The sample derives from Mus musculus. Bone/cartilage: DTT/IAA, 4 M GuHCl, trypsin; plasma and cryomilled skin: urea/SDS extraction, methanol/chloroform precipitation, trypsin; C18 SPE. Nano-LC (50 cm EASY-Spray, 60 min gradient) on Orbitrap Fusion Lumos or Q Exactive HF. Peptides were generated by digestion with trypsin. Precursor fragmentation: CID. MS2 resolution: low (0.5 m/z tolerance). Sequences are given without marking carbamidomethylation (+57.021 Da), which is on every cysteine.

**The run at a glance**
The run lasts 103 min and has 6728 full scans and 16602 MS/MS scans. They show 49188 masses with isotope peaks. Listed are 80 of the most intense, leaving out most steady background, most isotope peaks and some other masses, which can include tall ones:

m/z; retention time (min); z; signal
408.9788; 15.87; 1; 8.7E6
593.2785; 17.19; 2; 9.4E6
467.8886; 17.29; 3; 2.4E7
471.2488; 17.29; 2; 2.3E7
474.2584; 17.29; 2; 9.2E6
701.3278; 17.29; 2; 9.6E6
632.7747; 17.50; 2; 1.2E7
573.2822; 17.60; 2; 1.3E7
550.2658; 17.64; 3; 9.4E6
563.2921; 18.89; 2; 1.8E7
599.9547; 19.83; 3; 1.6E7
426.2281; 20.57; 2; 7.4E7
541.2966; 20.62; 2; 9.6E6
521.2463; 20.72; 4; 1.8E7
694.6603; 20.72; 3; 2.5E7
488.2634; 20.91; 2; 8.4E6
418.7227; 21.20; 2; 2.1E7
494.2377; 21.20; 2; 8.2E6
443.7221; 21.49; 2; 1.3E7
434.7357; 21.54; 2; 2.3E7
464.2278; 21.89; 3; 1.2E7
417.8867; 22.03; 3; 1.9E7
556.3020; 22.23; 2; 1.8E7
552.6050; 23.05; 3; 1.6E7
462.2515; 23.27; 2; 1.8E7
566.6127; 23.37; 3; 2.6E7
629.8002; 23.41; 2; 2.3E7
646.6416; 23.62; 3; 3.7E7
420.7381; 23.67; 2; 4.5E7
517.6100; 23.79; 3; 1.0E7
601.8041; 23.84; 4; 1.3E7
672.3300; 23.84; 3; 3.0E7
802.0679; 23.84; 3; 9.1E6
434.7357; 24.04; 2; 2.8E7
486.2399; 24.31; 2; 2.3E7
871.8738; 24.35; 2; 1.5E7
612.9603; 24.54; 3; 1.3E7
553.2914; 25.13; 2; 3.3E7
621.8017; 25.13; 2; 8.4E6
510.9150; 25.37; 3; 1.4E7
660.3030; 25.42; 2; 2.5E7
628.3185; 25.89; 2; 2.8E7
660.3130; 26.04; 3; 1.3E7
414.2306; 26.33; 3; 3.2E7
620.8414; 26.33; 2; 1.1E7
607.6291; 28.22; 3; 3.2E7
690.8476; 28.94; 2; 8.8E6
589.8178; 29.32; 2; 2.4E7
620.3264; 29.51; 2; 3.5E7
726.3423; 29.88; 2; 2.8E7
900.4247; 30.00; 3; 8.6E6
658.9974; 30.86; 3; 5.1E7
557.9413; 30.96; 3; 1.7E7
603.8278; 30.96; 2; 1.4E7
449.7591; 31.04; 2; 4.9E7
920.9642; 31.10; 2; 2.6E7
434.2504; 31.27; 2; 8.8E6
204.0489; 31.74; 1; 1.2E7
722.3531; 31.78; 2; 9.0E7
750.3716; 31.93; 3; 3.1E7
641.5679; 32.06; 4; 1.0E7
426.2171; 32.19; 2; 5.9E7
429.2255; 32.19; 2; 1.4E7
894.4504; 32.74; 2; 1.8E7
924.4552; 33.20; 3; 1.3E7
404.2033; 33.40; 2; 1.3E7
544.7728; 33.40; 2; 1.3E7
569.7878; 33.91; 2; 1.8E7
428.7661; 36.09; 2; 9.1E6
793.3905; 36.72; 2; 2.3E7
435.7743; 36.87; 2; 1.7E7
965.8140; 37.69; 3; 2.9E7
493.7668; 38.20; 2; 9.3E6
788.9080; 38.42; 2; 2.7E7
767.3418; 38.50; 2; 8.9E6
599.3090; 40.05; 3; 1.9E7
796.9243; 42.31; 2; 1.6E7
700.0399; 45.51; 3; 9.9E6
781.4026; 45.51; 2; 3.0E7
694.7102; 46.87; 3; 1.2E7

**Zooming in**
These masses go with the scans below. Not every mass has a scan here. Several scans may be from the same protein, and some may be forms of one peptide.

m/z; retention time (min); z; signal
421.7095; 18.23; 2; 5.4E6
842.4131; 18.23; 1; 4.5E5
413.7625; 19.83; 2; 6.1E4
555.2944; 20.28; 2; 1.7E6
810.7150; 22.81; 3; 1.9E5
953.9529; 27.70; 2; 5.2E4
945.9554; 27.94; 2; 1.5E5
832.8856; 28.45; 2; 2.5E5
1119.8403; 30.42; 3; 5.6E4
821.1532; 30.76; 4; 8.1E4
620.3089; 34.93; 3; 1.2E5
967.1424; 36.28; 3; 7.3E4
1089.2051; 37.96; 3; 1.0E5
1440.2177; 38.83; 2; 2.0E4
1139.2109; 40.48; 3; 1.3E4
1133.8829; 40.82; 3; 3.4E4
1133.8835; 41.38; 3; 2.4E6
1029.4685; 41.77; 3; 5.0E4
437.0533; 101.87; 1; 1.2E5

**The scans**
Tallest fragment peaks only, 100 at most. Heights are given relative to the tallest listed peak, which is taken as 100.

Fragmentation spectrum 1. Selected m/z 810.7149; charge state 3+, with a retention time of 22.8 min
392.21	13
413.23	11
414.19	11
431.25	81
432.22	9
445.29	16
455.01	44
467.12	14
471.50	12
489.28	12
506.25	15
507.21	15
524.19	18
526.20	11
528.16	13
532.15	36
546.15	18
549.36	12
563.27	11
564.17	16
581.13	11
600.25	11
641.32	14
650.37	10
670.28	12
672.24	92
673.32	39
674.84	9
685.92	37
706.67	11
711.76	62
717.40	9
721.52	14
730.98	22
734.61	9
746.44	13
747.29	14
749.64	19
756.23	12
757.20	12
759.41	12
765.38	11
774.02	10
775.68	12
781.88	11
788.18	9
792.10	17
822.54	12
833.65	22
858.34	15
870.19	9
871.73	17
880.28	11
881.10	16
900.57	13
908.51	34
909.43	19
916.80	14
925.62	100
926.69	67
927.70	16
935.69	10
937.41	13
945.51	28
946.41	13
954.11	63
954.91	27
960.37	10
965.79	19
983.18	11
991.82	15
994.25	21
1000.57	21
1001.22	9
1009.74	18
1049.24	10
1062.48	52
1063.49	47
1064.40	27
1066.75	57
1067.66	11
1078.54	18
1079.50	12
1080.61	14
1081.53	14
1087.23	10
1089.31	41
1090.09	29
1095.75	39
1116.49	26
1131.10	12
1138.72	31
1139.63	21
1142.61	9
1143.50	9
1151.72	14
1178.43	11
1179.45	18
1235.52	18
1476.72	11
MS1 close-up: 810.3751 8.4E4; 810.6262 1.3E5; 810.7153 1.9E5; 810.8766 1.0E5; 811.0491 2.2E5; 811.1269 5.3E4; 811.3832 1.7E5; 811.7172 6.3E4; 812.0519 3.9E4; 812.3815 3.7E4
Peptide call: GPSGPQGPSGPP[Oxidation]GPKGNSGEP[Oxidation]GAP[Oxidation]GNK
How sure: likely
From: Collagen alpha-1(I) chain (Col1a1, P11087), if the peptide is right
Labelled peaks: y4-H2O = 413.23, y4 = 431.25, y4 isotope = 432.22, b6-H2O = 506.25, b6 = 524.19, b7-H2O = 563.27, b7 = 581.13, y7 = 672.24, y7 isotope = 673.32, y23 3+ = 711.76, b9 = 765.38, y18 2+ = 833.65, y9 = 858.34, y20 2+ = 925.62, y10 = 945.51, y10 isotope = 946.41, y21 2+ = 954.11, b23 2+ = 1000.57, y23 2+ = 1066.75, b13 = 1089.31, y12 = 1116.49, y25 2+ = 1138.72, b26 2+ = 1142.61

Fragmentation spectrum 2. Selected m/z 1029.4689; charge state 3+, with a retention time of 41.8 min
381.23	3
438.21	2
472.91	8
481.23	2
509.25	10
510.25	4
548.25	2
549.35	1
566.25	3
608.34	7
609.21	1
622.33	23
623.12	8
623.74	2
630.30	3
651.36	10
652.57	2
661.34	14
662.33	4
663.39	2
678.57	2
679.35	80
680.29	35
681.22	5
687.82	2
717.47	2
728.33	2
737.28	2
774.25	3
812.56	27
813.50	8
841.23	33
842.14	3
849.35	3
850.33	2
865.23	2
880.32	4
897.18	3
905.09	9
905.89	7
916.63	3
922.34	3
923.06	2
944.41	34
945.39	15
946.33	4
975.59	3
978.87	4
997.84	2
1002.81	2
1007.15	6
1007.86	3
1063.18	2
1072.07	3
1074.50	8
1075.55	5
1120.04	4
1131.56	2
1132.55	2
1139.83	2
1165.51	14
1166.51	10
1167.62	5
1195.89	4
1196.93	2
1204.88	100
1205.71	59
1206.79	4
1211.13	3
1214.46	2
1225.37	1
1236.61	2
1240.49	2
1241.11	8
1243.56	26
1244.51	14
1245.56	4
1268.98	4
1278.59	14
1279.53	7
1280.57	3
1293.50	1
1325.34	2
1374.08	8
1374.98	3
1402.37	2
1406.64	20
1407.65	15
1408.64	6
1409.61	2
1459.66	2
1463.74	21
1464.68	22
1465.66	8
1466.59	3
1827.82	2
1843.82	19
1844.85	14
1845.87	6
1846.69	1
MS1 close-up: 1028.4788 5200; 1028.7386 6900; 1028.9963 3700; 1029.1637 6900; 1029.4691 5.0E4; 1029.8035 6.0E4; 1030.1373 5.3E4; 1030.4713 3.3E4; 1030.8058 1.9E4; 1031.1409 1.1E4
Peptide call: GLP[Oxidation]GPP[Oxidation]GAP[Oxidation]GPQGFQGPPGEP[Oxidation]GEP[Oxidation]GGSGPM[Oxidation]GPR
How sure: possible
Alternative assignments: GLP[Oxidation]GPP[Oxidation]GAP[Oxidation]GPQGFQGPPGEP[Oxidation]GEP[Oxidation]GGSGP[Oxidation]MGPR - unlikely; GLP[Oxidation]GPP[Oxidation]GAP[Oxidation]GPQGFQGPPGEP[Oxidation]GEP[Oxidation]GGSGPMGP[Oxidation]R - unlikely
From: Collagen alpha-1(I) chain (Col1a1, P11087), if the peptide is right
Labelled peaks, assuming the first: b5 = 438.21, y10 2+ = 472.91, b7 = 608.34, b7 isotope = 609.21, y13 2+ = 622.33, y6 = 630.30, a8 = 651.36, b8-H2O = 661.34, b8-H2O isotope = 662.33, b8 = 679.35, b8 isotope = 680.29, y8 = 774.25, y17 2+ = 812.56, y18 2+ = 841.23, b10 = 849.35, y19 2+ = 905.09, b20 2+ = 922.34, y10 = 944.41, y10 isotope = 945.39, y21 2+ = 1007.15, b23 2+ = 1072.07, b12 = 1074.50, b12 isotope = 1075.55, b13 = 1131.56, y25 2+ = 1204.88, y13 = 1243.56, y13 isotope = 1244.51, b14 = 1278.59, b14 isotope = 1279.53, y29 2+ = 1374.08, b15 = 1406.64, b15 isotope = 1407.65, b16 = 1463.74, b16 isotope = 1464.68, b20 = 1843.82, b20 isotope = 1844.85

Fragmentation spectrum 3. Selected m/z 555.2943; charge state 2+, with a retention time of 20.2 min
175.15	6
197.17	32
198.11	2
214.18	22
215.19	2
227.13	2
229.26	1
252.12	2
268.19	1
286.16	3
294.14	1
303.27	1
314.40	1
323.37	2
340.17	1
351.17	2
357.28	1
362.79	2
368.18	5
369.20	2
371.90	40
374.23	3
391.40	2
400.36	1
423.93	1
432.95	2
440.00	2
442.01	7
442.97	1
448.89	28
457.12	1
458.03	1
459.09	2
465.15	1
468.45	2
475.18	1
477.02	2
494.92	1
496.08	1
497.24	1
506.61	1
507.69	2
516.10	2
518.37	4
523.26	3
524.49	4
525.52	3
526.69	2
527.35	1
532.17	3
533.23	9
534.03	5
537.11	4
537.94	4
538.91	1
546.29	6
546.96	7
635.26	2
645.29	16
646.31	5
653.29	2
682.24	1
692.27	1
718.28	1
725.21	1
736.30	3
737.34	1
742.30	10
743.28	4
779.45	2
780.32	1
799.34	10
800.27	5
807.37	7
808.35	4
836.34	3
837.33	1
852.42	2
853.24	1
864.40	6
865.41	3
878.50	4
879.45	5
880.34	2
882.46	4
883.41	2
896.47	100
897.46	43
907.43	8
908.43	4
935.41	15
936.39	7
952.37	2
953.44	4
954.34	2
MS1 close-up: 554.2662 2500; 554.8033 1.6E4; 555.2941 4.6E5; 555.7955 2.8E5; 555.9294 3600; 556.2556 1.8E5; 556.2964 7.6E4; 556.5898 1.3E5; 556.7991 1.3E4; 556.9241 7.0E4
Peptide call: GRPGPP[Oxidation]GTAGAR
How sure: likely
From: Collagen alpha-1(I) chain (Col1a1, P11087), if the peptide is right
Labelled peaks: y1 = 175.15, b2-NH3 = 197.17, b2 = 214.18, y3-NH3 = 286.16, b4 = 368.18, y8 2+ = 371.90, y4 = 374.23, y10 2+ = 448.89, y6 = 532.17, parent-H2O 2+ = 546.29, y7 = 645.29, y7 isotope = 646.31, b8 = 736.30, b8 isotope = 737.34, y8 = 742.30, y8 isotope = 743.28, y9 = 799.34, y9 isotope = 800.27, b9 = 807.37, b9 isotope = 808.35, b10 = 864.40, b10 isotope = 865.41, y10-H2O = 878.50, y10-NH3 = 879.45, y10-NH3 isotope = 880.34, y10 = 896.47, y10 isotope = 897.46, a11 = 907.43, b11 = 935.41, b11 isotope = 936.39

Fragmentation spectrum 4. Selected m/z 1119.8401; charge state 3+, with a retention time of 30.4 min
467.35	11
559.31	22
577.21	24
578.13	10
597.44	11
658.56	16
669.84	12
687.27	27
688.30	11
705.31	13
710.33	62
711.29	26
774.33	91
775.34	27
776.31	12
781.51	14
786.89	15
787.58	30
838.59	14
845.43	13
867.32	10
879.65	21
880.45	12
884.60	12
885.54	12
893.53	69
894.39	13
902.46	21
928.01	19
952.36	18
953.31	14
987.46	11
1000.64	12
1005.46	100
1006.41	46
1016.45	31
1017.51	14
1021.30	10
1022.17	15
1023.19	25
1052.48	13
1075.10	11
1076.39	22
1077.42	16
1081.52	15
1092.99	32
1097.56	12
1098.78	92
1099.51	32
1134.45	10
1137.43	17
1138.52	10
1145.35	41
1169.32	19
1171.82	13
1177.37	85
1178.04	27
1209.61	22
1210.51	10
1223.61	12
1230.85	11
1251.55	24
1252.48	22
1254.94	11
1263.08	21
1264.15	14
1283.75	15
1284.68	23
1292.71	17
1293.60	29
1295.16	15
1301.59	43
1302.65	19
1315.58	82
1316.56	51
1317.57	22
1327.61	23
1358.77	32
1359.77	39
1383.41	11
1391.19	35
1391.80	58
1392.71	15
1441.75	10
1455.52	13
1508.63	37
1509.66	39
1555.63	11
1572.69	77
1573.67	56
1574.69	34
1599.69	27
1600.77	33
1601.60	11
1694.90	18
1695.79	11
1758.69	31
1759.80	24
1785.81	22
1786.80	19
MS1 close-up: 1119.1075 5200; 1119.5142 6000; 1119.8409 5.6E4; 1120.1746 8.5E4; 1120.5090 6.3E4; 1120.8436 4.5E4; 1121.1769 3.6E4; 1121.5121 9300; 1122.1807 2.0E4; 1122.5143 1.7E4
Peptide call: GFSGLDGAKGDAGPAGP[Oxidation]KGEP[Oxidation]GSP[Oxidation]GENGAP[Oxidation]GQM[Oxidation]GPR
How sure: unlikely
Alternative assignments: GFSGLDGAKGDAGPAGP[Oxidation]KGEP[Oxidation]GSP[Oxidation]GENGAP[Oxidation]GQMGP[Oxidation]R - unlikely
From: Collagen alpha-1(I) chain (Col1a1, P11087), if the peptide is right
Labelled peaks, assuming the first: b6 = 577.21, b6 isotope = 578.13, b8-H2O = 687.27, b8-H2O isotope = 688.30, b8 = 705.31, y22 3+ = 710.33, y7 = 774.33, y7 isotope = 775.34, y16 2+ = 786.89, y8 = 845.43, b20-H2O 2+ = 884.60, b20 2+ = 893.53, y9 = 902.46, b11-H2O = 987.46, y20 2+ = 1000.64, b11 = 1005.46, b11 isotope = 1006.41, y10 = 1016.45, y10 isotope = 1017.51, b23 2+ = 1022.17, y11 = 1145.35, b26 2+ = 1171.82, y25 2+ = 1177.37, y27 2+ = 1263.08, b29-H2O 2+ = 1283.75, b29 2+ = 1292.71, b15 = 1301.59, b15 isotope = 1302.65, y13 = 1315.58, y13 isotope = 1316.56, b16 = 1358.77, y30 2+ = 1391.19, b32 2+ = 1441.75, y16-NH3 = 1555.63, y16 = 1572.69, y16 isotope = 1573.67, b18 = 1599.69, b18 isotope = 1600.77, y18 = 1758.69, y18 isotope = 1759.80, b20 = 1785.81, b20 isotope = 1786.80

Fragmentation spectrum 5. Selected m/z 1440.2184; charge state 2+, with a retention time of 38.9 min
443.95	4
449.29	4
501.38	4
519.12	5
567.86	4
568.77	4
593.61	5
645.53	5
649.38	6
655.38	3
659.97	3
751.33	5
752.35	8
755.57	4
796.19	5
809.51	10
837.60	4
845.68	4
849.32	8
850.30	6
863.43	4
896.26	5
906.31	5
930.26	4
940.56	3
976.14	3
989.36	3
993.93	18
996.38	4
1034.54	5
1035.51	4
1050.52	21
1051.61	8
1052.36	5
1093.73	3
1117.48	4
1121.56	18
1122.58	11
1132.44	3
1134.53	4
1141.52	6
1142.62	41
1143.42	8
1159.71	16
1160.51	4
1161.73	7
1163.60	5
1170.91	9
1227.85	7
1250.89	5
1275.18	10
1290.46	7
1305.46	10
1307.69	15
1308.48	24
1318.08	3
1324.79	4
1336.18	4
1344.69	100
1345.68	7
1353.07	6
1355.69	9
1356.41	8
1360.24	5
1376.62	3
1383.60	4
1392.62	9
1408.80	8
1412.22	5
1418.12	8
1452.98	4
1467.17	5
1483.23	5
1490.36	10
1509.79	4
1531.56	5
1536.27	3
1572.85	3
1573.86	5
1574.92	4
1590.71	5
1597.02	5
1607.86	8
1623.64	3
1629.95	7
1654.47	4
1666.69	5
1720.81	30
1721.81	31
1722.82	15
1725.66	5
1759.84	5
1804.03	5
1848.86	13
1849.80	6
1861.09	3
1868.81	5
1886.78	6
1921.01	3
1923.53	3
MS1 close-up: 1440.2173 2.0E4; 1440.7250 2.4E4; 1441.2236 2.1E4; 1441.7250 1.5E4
Peptide call: GLTGPIGPP[Oxidation]GPAGAP[Oxidation]GDKGEAGPSGPPGPTGAR
How sure: likely
From: Collagen alpha-1(I) chain (Col1a1, P11087), if the peptide is right
Labelled peaks: y5 = 501.38, y7 = 655.38, y8 = 752.35, y9 = 809.51, b10 = 863.43, y12 = 1050.52, y12 isotope = 1051.61, y13 = 1121.56, y13 isotope = 1122.58, b14-H2O = 1141.52, y26 2+ = 1142.62, b14 = 1159.71, y27 2+ = 1170.91, y15 = 1307.69, b18 = 1572.85, y18-NH3 = 1590.71, y18 = 1607.86, b19 = 1629.95, y19 = 1720.81, y19 isotope = 1721.81, y21 = 1848.86, y21 isotope = 1849.80, b22-H2O = 1868.81

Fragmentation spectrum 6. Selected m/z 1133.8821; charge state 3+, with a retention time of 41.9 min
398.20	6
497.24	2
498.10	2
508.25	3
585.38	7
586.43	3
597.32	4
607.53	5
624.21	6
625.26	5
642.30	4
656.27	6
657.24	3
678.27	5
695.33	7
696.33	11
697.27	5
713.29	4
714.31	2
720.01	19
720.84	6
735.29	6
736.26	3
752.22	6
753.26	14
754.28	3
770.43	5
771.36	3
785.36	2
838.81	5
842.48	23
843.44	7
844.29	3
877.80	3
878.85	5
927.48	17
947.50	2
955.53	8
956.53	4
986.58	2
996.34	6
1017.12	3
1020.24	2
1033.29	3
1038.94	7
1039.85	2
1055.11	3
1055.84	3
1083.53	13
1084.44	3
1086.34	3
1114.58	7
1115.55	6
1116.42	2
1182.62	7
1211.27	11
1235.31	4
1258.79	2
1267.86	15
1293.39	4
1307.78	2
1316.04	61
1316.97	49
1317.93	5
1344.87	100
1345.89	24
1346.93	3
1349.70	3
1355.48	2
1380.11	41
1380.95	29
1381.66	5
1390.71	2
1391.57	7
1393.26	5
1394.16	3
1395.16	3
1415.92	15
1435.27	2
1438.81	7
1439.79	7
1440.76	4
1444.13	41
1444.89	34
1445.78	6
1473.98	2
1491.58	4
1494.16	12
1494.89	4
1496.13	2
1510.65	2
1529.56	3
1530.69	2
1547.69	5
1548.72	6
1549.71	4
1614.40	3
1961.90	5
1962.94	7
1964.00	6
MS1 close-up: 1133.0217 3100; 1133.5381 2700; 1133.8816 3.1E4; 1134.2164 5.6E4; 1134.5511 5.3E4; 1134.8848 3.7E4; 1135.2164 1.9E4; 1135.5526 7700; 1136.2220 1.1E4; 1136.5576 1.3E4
Peptide call: unassigned

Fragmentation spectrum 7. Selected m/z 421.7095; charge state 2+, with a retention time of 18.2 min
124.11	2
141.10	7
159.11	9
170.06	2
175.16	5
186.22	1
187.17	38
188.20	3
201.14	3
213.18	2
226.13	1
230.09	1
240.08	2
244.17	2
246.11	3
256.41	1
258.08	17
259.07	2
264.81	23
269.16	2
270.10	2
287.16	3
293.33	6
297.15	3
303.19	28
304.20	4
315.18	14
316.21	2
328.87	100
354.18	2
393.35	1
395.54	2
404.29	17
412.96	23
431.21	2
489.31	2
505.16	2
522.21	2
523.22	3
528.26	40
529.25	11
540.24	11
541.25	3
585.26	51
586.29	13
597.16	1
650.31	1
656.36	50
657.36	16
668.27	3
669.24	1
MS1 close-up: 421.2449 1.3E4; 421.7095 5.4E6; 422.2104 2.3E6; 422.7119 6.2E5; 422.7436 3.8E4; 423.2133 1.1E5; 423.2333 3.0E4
Peptide call: GEAGPQGAR
How sure: confident
From: Collagen alpha-1(I) chain (Col1a1, P11087)
Labelled peaks: a2 = 159.11, b2-NH3 = 170.06, y1 = 175.16, b2 = 187.17, y2 = 246.11, b3 = 258.08, y5 2+ = 264.81, a4 = 287.16, y6 2+ = 293.33, b4-H2O = 297.15, y3 = 303.19, b4 = 315.18, y7 2+ = 328.87, parent-H2O 2+ = 412.96, y4 = 431.21, b6-NH3 = 523.22, y5 = 528.26, y5 isotope = 529.25, b6 = 540.24, b6 isotope = 541.25, y6 = 585.26, y6 isotope = 586.29, y7 = 656.36, y7 isotope = 657.36, b8 = 668.27, b8 isotope = 669.24

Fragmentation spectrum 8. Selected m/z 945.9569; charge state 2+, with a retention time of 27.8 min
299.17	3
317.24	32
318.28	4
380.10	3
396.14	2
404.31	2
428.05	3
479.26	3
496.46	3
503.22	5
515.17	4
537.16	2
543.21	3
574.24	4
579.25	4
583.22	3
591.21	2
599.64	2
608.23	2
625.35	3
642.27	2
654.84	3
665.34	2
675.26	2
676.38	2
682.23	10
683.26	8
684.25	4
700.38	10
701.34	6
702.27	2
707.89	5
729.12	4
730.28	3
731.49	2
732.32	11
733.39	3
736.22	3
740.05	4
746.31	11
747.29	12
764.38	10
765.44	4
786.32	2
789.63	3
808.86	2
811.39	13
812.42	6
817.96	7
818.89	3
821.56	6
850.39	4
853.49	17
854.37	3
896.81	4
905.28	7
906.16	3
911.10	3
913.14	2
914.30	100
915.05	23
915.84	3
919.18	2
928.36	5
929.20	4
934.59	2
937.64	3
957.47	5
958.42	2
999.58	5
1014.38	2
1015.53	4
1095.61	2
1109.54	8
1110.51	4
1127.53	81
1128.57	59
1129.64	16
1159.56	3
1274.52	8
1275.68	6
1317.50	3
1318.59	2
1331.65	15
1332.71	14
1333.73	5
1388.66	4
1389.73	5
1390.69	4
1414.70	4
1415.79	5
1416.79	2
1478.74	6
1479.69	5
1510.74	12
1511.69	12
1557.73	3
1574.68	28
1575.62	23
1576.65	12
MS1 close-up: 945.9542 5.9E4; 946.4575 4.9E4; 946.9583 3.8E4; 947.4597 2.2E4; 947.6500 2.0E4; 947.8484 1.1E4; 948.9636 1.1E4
Peptide call: GQAGVM[Oxidation]GFP[Oxidation]GPKGTAGEP[Oxidation]GK
How sure: likely
From: Collagen alpha-1(I) chain (Col1a1, P11087), if the peptide is right
Labelled peaks: y3-H2O = 299.17, y3 = 317.24, b5-NH3 = 396.14, y10 2+ = 479.26, y5 = 503.22, b6-NH3 = 543.21, y6 = 574.24, y7 = 675.26, y8 = 732.32, y8 isotope = 733.39, a8 = 736.22, b8-H2O = 746.31, b8-NH3 = 747.29, b8 = 764.38, b8 isotope = 765.44, y18 2+ = 853.49, y10 = 957.47, y10 isotope = 958.42, y12-H2O = 1109.54, y12 = 1127.53, y12 isotope = 1128.57, b12 = 1159.56, y13 = 1274.52, y13 isotope = 1275.68, b14 = 1317.50, b14 isotope = 1318.59, y14 = 1331.65, y14 isotope = 1332.71, b15 = 1388.66, y15 = 1478.74, y15 isotope = 1479.69, b17-NH3 = 1557.73, b17 = 1574.68, b17 isotope = 1575.62

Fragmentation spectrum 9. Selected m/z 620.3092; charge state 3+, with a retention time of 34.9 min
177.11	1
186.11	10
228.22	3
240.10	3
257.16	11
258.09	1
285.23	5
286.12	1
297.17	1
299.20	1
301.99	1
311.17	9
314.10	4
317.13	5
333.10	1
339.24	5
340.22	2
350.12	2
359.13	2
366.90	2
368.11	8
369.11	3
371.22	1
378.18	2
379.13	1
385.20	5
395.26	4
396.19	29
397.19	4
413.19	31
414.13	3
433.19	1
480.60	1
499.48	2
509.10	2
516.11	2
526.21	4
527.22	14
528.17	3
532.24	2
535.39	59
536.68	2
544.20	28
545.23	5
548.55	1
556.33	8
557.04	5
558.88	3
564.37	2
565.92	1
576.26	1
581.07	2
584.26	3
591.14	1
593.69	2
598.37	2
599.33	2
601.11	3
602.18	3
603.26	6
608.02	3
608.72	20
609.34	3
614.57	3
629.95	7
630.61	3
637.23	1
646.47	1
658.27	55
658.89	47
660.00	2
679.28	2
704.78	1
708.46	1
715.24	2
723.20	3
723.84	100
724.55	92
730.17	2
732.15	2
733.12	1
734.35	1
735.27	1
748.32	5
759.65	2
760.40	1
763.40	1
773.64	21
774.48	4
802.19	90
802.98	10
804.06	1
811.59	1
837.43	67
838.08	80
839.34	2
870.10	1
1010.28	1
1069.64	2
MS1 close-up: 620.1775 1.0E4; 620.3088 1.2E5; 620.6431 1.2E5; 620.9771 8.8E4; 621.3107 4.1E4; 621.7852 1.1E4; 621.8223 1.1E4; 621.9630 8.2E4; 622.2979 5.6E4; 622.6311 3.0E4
Peptide call: no peptide assigned

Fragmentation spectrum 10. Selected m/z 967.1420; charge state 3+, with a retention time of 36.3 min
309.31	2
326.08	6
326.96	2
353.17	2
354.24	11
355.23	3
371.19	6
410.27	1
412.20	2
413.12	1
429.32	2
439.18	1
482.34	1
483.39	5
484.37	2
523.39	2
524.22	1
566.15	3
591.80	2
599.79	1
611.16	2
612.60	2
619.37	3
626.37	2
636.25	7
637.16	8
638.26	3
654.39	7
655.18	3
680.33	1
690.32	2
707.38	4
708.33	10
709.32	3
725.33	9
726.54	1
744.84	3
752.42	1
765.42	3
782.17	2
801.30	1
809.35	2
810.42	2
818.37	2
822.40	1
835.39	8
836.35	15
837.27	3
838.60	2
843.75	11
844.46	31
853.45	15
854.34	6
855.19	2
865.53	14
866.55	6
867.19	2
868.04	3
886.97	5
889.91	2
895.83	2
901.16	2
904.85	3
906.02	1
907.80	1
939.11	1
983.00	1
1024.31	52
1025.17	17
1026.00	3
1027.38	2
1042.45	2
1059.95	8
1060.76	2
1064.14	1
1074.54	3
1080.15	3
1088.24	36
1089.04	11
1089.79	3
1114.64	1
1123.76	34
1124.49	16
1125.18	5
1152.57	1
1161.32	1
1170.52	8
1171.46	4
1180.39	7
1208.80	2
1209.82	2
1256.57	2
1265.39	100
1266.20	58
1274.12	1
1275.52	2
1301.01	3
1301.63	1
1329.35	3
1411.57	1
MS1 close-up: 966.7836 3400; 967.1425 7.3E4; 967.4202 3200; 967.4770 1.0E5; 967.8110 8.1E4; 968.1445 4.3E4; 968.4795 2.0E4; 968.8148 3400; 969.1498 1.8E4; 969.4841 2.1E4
Peptide call: GANGAP[Oxidation]GIAGAP[Oxidation]GFP[Oxidation]GARGPSGPQGPSGPP[Oxidation]GPK
How sure: possible
From: Collagen alpha-1(I) chain (Col1a1, P11087), if the peptide is right
Labelled peaks: b5-NH3 = 354.24, b5-NH3 isotope = 355.23, b5 = 371.19, b8-H2O = 636.25, b8 = 654.39, b9-H2O = 707.38, b9-NH3 = 708.33, b9-NH3 isotope = 709.32, b9 = 725.33, y16 2+ = 744.84, b10-NH3 = 765.42, y9 = 809.35, b11-H2O = 835.39, b11-NH3 = 836.35, b11-NH3 isotope = 837.27, y28 3+ = 843.75, b11 = 853.45, b11 isotope = 854.34, y19 2+ = 865.53, b21 2+ = 904.85, y22 2+ = 1024.31, y24 2+ = 1088.24, y25 2+ = 1123.76, b14 = 1170.52, b14 isotope = 1171.46, y26 2+ = 1180.39, y27 2+ = 1208.80, y28 2+ = 1265.39

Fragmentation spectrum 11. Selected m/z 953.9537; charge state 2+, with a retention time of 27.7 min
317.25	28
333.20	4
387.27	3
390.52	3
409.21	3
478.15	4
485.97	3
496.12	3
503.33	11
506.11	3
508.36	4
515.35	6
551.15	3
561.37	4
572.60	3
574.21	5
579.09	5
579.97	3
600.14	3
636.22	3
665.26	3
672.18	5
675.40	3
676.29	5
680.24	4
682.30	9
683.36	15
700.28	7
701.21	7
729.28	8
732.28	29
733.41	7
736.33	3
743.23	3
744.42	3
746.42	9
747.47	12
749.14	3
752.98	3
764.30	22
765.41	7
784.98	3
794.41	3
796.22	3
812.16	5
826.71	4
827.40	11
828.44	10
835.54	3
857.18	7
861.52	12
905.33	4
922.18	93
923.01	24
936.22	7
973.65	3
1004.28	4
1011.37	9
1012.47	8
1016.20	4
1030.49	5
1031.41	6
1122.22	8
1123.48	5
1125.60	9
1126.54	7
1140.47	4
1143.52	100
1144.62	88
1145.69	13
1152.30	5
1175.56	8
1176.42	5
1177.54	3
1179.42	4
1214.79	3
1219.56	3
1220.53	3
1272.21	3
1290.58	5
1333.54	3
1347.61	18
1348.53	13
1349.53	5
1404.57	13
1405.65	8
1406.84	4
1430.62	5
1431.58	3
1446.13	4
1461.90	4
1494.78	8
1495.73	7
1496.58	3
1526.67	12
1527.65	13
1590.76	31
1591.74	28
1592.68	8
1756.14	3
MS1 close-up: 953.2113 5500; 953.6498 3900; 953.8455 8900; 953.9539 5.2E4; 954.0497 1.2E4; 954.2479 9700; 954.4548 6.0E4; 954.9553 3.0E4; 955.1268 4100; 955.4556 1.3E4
Peptide call: GQAGVM[Oxidation]GFP[Oxidation]GP[Oxidation]KGTAGEP[Oxidation]GK
How sure: likely
From: Collagen alpha-1(I) chain (Col1a1, P11087), if the peptide is right
Labelled peaks: y3 = 317.25, y5 = 503.33, y6 = 574.21, b7-NH3 = 600.14, y7 = 675.40, y8 = 732.28, y8 isotope = 733.41, a8 = 736.33, b8-H2O = 746.42, b8 = 764.30, b8 isotope = 765.41, y18 2+ = 861.52, y12-H2O = 1125.60, y12 = 1143.52, y12 isotope = 1144.62, b12 = 1175.56, b12 isotope = 1176.42, y13 = 1290.58, b14 = 1333.54, y14 = 1347.61, y14 isotope = 1348.53, b15 = 1404.57, b15 isotope = 1405.65, y15 = 1494.78, y15 isotope = 1495.73, b17 = 1590.76, b17 isotope = 1591.74

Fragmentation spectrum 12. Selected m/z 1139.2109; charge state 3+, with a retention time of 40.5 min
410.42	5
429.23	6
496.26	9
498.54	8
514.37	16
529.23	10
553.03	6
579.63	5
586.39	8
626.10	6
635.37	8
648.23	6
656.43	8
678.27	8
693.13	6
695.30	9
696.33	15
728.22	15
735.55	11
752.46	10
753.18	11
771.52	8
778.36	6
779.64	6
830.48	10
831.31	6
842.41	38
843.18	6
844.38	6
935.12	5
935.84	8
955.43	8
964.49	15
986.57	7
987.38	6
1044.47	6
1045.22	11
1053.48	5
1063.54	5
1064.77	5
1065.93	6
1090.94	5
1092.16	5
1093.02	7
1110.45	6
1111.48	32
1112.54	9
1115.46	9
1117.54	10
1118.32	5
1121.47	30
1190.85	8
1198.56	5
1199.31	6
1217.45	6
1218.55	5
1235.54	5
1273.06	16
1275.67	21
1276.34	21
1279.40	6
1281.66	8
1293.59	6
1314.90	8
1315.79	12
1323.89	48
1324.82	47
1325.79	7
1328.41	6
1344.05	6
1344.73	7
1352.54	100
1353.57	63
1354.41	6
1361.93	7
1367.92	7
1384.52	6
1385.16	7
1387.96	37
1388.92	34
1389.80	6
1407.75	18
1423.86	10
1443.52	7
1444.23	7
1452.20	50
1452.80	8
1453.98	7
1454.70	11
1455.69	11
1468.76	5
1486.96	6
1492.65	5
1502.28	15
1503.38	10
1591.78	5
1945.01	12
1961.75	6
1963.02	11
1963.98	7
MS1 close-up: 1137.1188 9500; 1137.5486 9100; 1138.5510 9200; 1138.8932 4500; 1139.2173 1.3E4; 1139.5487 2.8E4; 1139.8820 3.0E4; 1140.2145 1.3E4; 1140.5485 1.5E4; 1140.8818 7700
Peptide call: not identified

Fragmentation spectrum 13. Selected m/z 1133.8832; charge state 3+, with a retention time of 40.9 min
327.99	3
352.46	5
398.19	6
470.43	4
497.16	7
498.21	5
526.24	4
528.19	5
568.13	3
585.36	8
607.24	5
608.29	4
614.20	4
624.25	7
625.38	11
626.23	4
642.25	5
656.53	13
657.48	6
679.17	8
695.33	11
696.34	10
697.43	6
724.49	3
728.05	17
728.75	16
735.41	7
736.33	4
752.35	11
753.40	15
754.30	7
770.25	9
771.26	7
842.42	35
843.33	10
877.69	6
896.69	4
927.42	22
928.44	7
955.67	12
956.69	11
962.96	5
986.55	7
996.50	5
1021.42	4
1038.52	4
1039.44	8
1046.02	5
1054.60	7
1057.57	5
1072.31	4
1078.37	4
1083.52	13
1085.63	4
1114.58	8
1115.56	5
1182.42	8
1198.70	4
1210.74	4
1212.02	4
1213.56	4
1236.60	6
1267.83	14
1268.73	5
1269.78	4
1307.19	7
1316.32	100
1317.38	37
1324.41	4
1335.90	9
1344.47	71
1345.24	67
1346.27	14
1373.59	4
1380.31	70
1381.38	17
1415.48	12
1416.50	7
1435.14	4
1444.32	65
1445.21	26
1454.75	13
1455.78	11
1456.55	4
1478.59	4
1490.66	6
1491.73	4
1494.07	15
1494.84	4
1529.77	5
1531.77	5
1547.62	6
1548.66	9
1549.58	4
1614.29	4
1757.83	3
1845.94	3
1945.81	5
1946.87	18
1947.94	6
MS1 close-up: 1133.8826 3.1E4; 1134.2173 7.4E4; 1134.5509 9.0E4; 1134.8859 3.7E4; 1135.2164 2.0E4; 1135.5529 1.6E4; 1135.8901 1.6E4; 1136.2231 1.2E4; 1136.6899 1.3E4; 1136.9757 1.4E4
Peptide call: not identified

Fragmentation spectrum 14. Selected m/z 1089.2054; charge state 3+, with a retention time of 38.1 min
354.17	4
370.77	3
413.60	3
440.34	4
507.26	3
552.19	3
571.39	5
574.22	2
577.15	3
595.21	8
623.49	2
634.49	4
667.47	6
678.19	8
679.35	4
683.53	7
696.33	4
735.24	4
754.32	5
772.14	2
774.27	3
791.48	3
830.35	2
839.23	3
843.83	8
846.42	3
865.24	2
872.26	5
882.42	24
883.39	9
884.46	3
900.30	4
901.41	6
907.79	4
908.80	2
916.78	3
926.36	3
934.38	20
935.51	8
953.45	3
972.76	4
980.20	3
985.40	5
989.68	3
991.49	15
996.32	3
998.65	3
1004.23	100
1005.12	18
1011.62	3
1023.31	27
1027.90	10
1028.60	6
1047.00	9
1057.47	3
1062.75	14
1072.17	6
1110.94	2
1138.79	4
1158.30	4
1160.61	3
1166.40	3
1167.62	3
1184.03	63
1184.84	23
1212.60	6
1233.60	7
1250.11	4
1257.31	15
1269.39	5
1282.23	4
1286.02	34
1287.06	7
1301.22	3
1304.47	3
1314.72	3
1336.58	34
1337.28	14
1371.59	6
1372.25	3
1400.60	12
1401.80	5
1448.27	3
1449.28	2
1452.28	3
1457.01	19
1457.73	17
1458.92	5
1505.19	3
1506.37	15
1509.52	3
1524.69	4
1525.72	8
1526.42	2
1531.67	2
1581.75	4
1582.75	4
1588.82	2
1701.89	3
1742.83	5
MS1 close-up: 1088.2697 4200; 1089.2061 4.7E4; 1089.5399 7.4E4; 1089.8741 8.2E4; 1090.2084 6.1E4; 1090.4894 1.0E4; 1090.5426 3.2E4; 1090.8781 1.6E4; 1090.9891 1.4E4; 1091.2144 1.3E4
Peptide call: GAAGPP[Oxidation]GATGFP[Oxidation]GAAGRVGPPGP[Oxidation]SGNAGPP[Oxidation]GPP[Oxidation]GPVGK
How sure: unlikely
Alternative assignments: GAAGPP[Oxidation]GATGFP[Oxidation]GAAGRVGPP[Oxidation]GPSGNAGPPGP[Oxidation]P[Oxidation]GPVGK - unlikely
From: Collagen alpha-1(I) chain (Col1a1, P11087), if the peptide is right
Labelled peaks, assuming the first: b5 = 354.17, b8 = 595.21, y7 = 667.47, b9 = 696.33, b19 2+ = 791.48, b11-H2O = 882.42, b11-H2O isotope = 883.39, b11 = 900.30, y10 = 934.38, y10 isotope = 935.51, y11 = 991.49, y34 3+ = 1004.23, y23 2+ = 1027.90, y12 or y24 2+ = 1062.75, y27 2+ = 1184.03, b15 = 1212.60, y14 = 1233.60, y28 2+ = 1257.31, y29 2+ = 1286.02, y30 2+ = 1336.58, y31 2+ = 1371.59, y32 2+ = 1400.60, y33 2+ = 1457.01, y34 2+ = 1505.19, b18 = 1524.69, b36 2+ = 1531.67, b19 = 1581.75, b19 isotope = 1582.75

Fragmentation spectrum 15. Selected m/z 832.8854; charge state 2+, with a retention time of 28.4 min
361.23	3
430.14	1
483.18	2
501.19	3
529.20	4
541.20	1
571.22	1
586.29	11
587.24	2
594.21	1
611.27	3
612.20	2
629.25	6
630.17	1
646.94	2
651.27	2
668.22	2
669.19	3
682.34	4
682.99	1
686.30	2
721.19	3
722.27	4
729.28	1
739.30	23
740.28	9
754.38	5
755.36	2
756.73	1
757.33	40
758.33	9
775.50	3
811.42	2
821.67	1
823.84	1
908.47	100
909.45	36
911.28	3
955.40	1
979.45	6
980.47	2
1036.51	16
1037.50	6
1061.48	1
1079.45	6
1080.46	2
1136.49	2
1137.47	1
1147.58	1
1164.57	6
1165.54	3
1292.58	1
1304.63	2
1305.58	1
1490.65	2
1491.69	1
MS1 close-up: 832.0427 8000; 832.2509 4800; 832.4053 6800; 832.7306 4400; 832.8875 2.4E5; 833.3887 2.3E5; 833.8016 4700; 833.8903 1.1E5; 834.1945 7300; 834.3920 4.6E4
Peptide call: DGEAGAQGAPGPAGPAGER
How sure: confident
From: Collagen alpha-1(I) chain (Col1a1, P11087)
Labelled peaks: y3 = 361.23, b5 = 430.14, b6-H2O = 483.18, b6 = 501.19, y5 = 529.20, y6 = 586.29, y6 isotope = 587.24, b7-H2O = 611.27, b7 = 629.25, b7 isotope = 630.17, y15 2+ = 646.94, b8-H2O = 668.22, b8-NH3 = 669.19, y16 2+ = 682.34, b8 = 686.30, b9-H2O = 739.30, y8 = 754.38, y8 isotope = 755.36, b9 = 757.33, b9 isotope = 758.33, y18 2+ = 775.50, y9 = 811.42, y10 = 908.47, y10 isotope = 909.45, b11 = 911.28, y11 = 979.45, y12 = 1036.51, y12 isotope = 1037.50, b13-H2O = 1061.48, b13 = 1079.45, b13 isotope = 1080.46, b14 = 1136.49, b14 isotope = 1137.47, y13 = 1164.57, y13 isotope = 1165.54, b16 = 1304.63, b16 isotope = 1305.58, b18 = 1490.65, b18 isotope = 1491.69

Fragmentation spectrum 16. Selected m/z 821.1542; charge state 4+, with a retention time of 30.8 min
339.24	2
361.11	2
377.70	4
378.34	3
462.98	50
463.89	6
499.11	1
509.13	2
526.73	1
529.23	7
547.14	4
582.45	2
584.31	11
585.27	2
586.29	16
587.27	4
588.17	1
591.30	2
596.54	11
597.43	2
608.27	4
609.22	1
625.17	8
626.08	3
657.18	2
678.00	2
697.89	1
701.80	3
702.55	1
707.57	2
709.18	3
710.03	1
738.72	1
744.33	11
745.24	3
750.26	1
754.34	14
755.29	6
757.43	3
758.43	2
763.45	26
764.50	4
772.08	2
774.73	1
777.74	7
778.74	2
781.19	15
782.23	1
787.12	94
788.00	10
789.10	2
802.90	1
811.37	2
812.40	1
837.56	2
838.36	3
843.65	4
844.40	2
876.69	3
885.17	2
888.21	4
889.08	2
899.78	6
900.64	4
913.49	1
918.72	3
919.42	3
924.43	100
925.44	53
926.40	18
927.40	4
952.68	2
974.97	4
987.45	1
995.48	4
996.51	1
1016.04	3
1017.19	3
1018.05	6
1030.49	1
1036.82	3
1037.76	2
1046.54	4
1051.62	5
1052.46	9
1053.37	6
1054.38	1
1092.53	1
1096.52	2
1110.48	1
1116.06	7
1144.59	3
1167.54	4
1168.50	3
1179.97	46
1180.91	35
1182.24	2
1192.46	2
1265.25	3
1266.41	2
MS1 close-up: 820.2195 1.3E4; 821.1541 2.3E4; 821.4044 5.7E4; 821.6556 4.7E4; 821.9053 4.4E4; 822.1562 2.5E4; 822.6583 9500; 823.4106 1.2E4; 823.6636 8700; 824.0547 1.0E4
Peptide call: AGERGLP[Oxidation]GPP[Oxidation]GAVGPAGKDGEAGAQGAP[Oxidation]GPAGPAGER
How sure: possible
Alternative assignments: AGERGLPGP[Oxidation]P[Oxidation]GAVGPAGKDGEAGAQGAP[Oxidation]GPAGPAGER - unlikely
From: Collagen alpha-1(I) chain (Col1a1, P11087), if the peptide is right
Labelled peaks, assuming the first: y10 2+ = 462.98, y5 = 529.23, b6 = 584.31, b6 isotope = 585.27, y6 = 586.29, y6 isotope = 587.27, b13 2+ = 596.54, b14 2+ = 625.17, b25 3+ = 744.33, y8 or b8 = 754.34, b26 3+ = 763.45, b27 3+ = 787.12, y9 = 811.37, y9 isotope = 812.40, y10 = 924.43, y10 isotope = 925.44, y11 = 995.48, y11 isotope = 996.51, b23 2+ = 1016.04, b24 2+ = 1051.62, y12 = 1052.46, y12 isotope = 1053.37, b27 2+ = 1179.97

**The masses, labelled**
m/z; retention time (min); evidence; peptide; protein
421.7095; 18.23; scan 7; GEAGPQGAR; Col1a1
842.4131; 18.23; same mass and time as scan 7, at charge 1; GEAGPQGAR; Col1a1
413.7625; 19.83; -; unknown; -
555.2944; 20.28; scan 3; GRPGPP[Oxidation]GTAGAR (uncertain); Col1a1, if the peptide is right
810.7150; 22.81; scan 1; GPSGPQGPSGPP[Oxidation]GPKGNSGEP[Oxidation]GAP[Oxidation]GNK (uncertain); Col1a1, if the peptide is right
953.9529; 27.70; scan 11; GQAGVM[Oxidation]GFP[Oxidation]GP[Oxidation]KGTAGEP[Oxidation]GK (uncertain); Col1a1, if the peptide is right
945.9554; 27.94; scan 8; GQAGVM[Oxidation]GFP[Oxidation]GPKGTAGEP[Oxidation]GK (uncertain); Col1a1, if the peptide is right
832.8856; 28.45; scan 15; DGEAGAQGAPGPAGPAGER; Col1a1
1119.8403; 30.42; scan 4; GFSGLDGAKGDAGPAGP[Oxidation]KGEP[Oxidation]GSP[Oxidation]GENGAP[Oxidation]GQM[Oxidation]GPR (only a guess); Col1a1, if the peptide is right
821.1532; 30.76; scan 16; AGERGLP[Oxidation]GPP[Oxidation]GAVGPAGKDGEAGAQGAP[Oxidation]GPAGPAGER (only a guess); Col1a1, if the peptide is right
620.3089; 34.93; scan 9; unknown; -
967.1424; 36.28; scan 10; GANGAP[Oxidation]GIAGAP[Oxidation]GFP[Oxidation]GARGPSGPQGPSGPP[Oxidation]GPK (uncertain); Col1a1, if the peptide is right
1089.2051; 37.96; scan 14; GAAGPP[Oxidation]GATGFP[Oxidation]GAAGRVGPPGP[Oxidation]SGNAGPP[Oxidation]GPP[Oxidation]GPVGK (only a guess); Col1a1, if the peptide is right
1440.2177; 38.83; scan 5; GLTGPIGPP[Oxidation]GPAGAP[Oxidation]GDKGEAGPSGPPGPTGAR (uncertain); Col1a1, if the peptide is right
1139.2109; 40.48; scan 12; unknown; -
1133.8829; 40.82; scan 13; unknown; -
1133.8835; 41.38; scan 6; unknown; -
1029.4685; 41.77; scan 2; GLP[Oxidation]GPP[Oxidation]GAP[Oxidation]GPQGFQGPPGEP[Oxidation]GEP[Oxidation]GGSGPM[Oxidation]GPR (only a guess); Col1a1, if the peptide is right
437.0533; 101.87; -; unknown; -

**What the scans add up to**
- Scans 7 and 15: 2 peptides of Collagen alpha-1(I) chain (Col1a1, P11087). These scans cover residues 342-350 and 602-620 of its 1453 residues. Scans 1, 2, 3, 4, 5, 8, 10, 11, 14 and 16 may belong here too.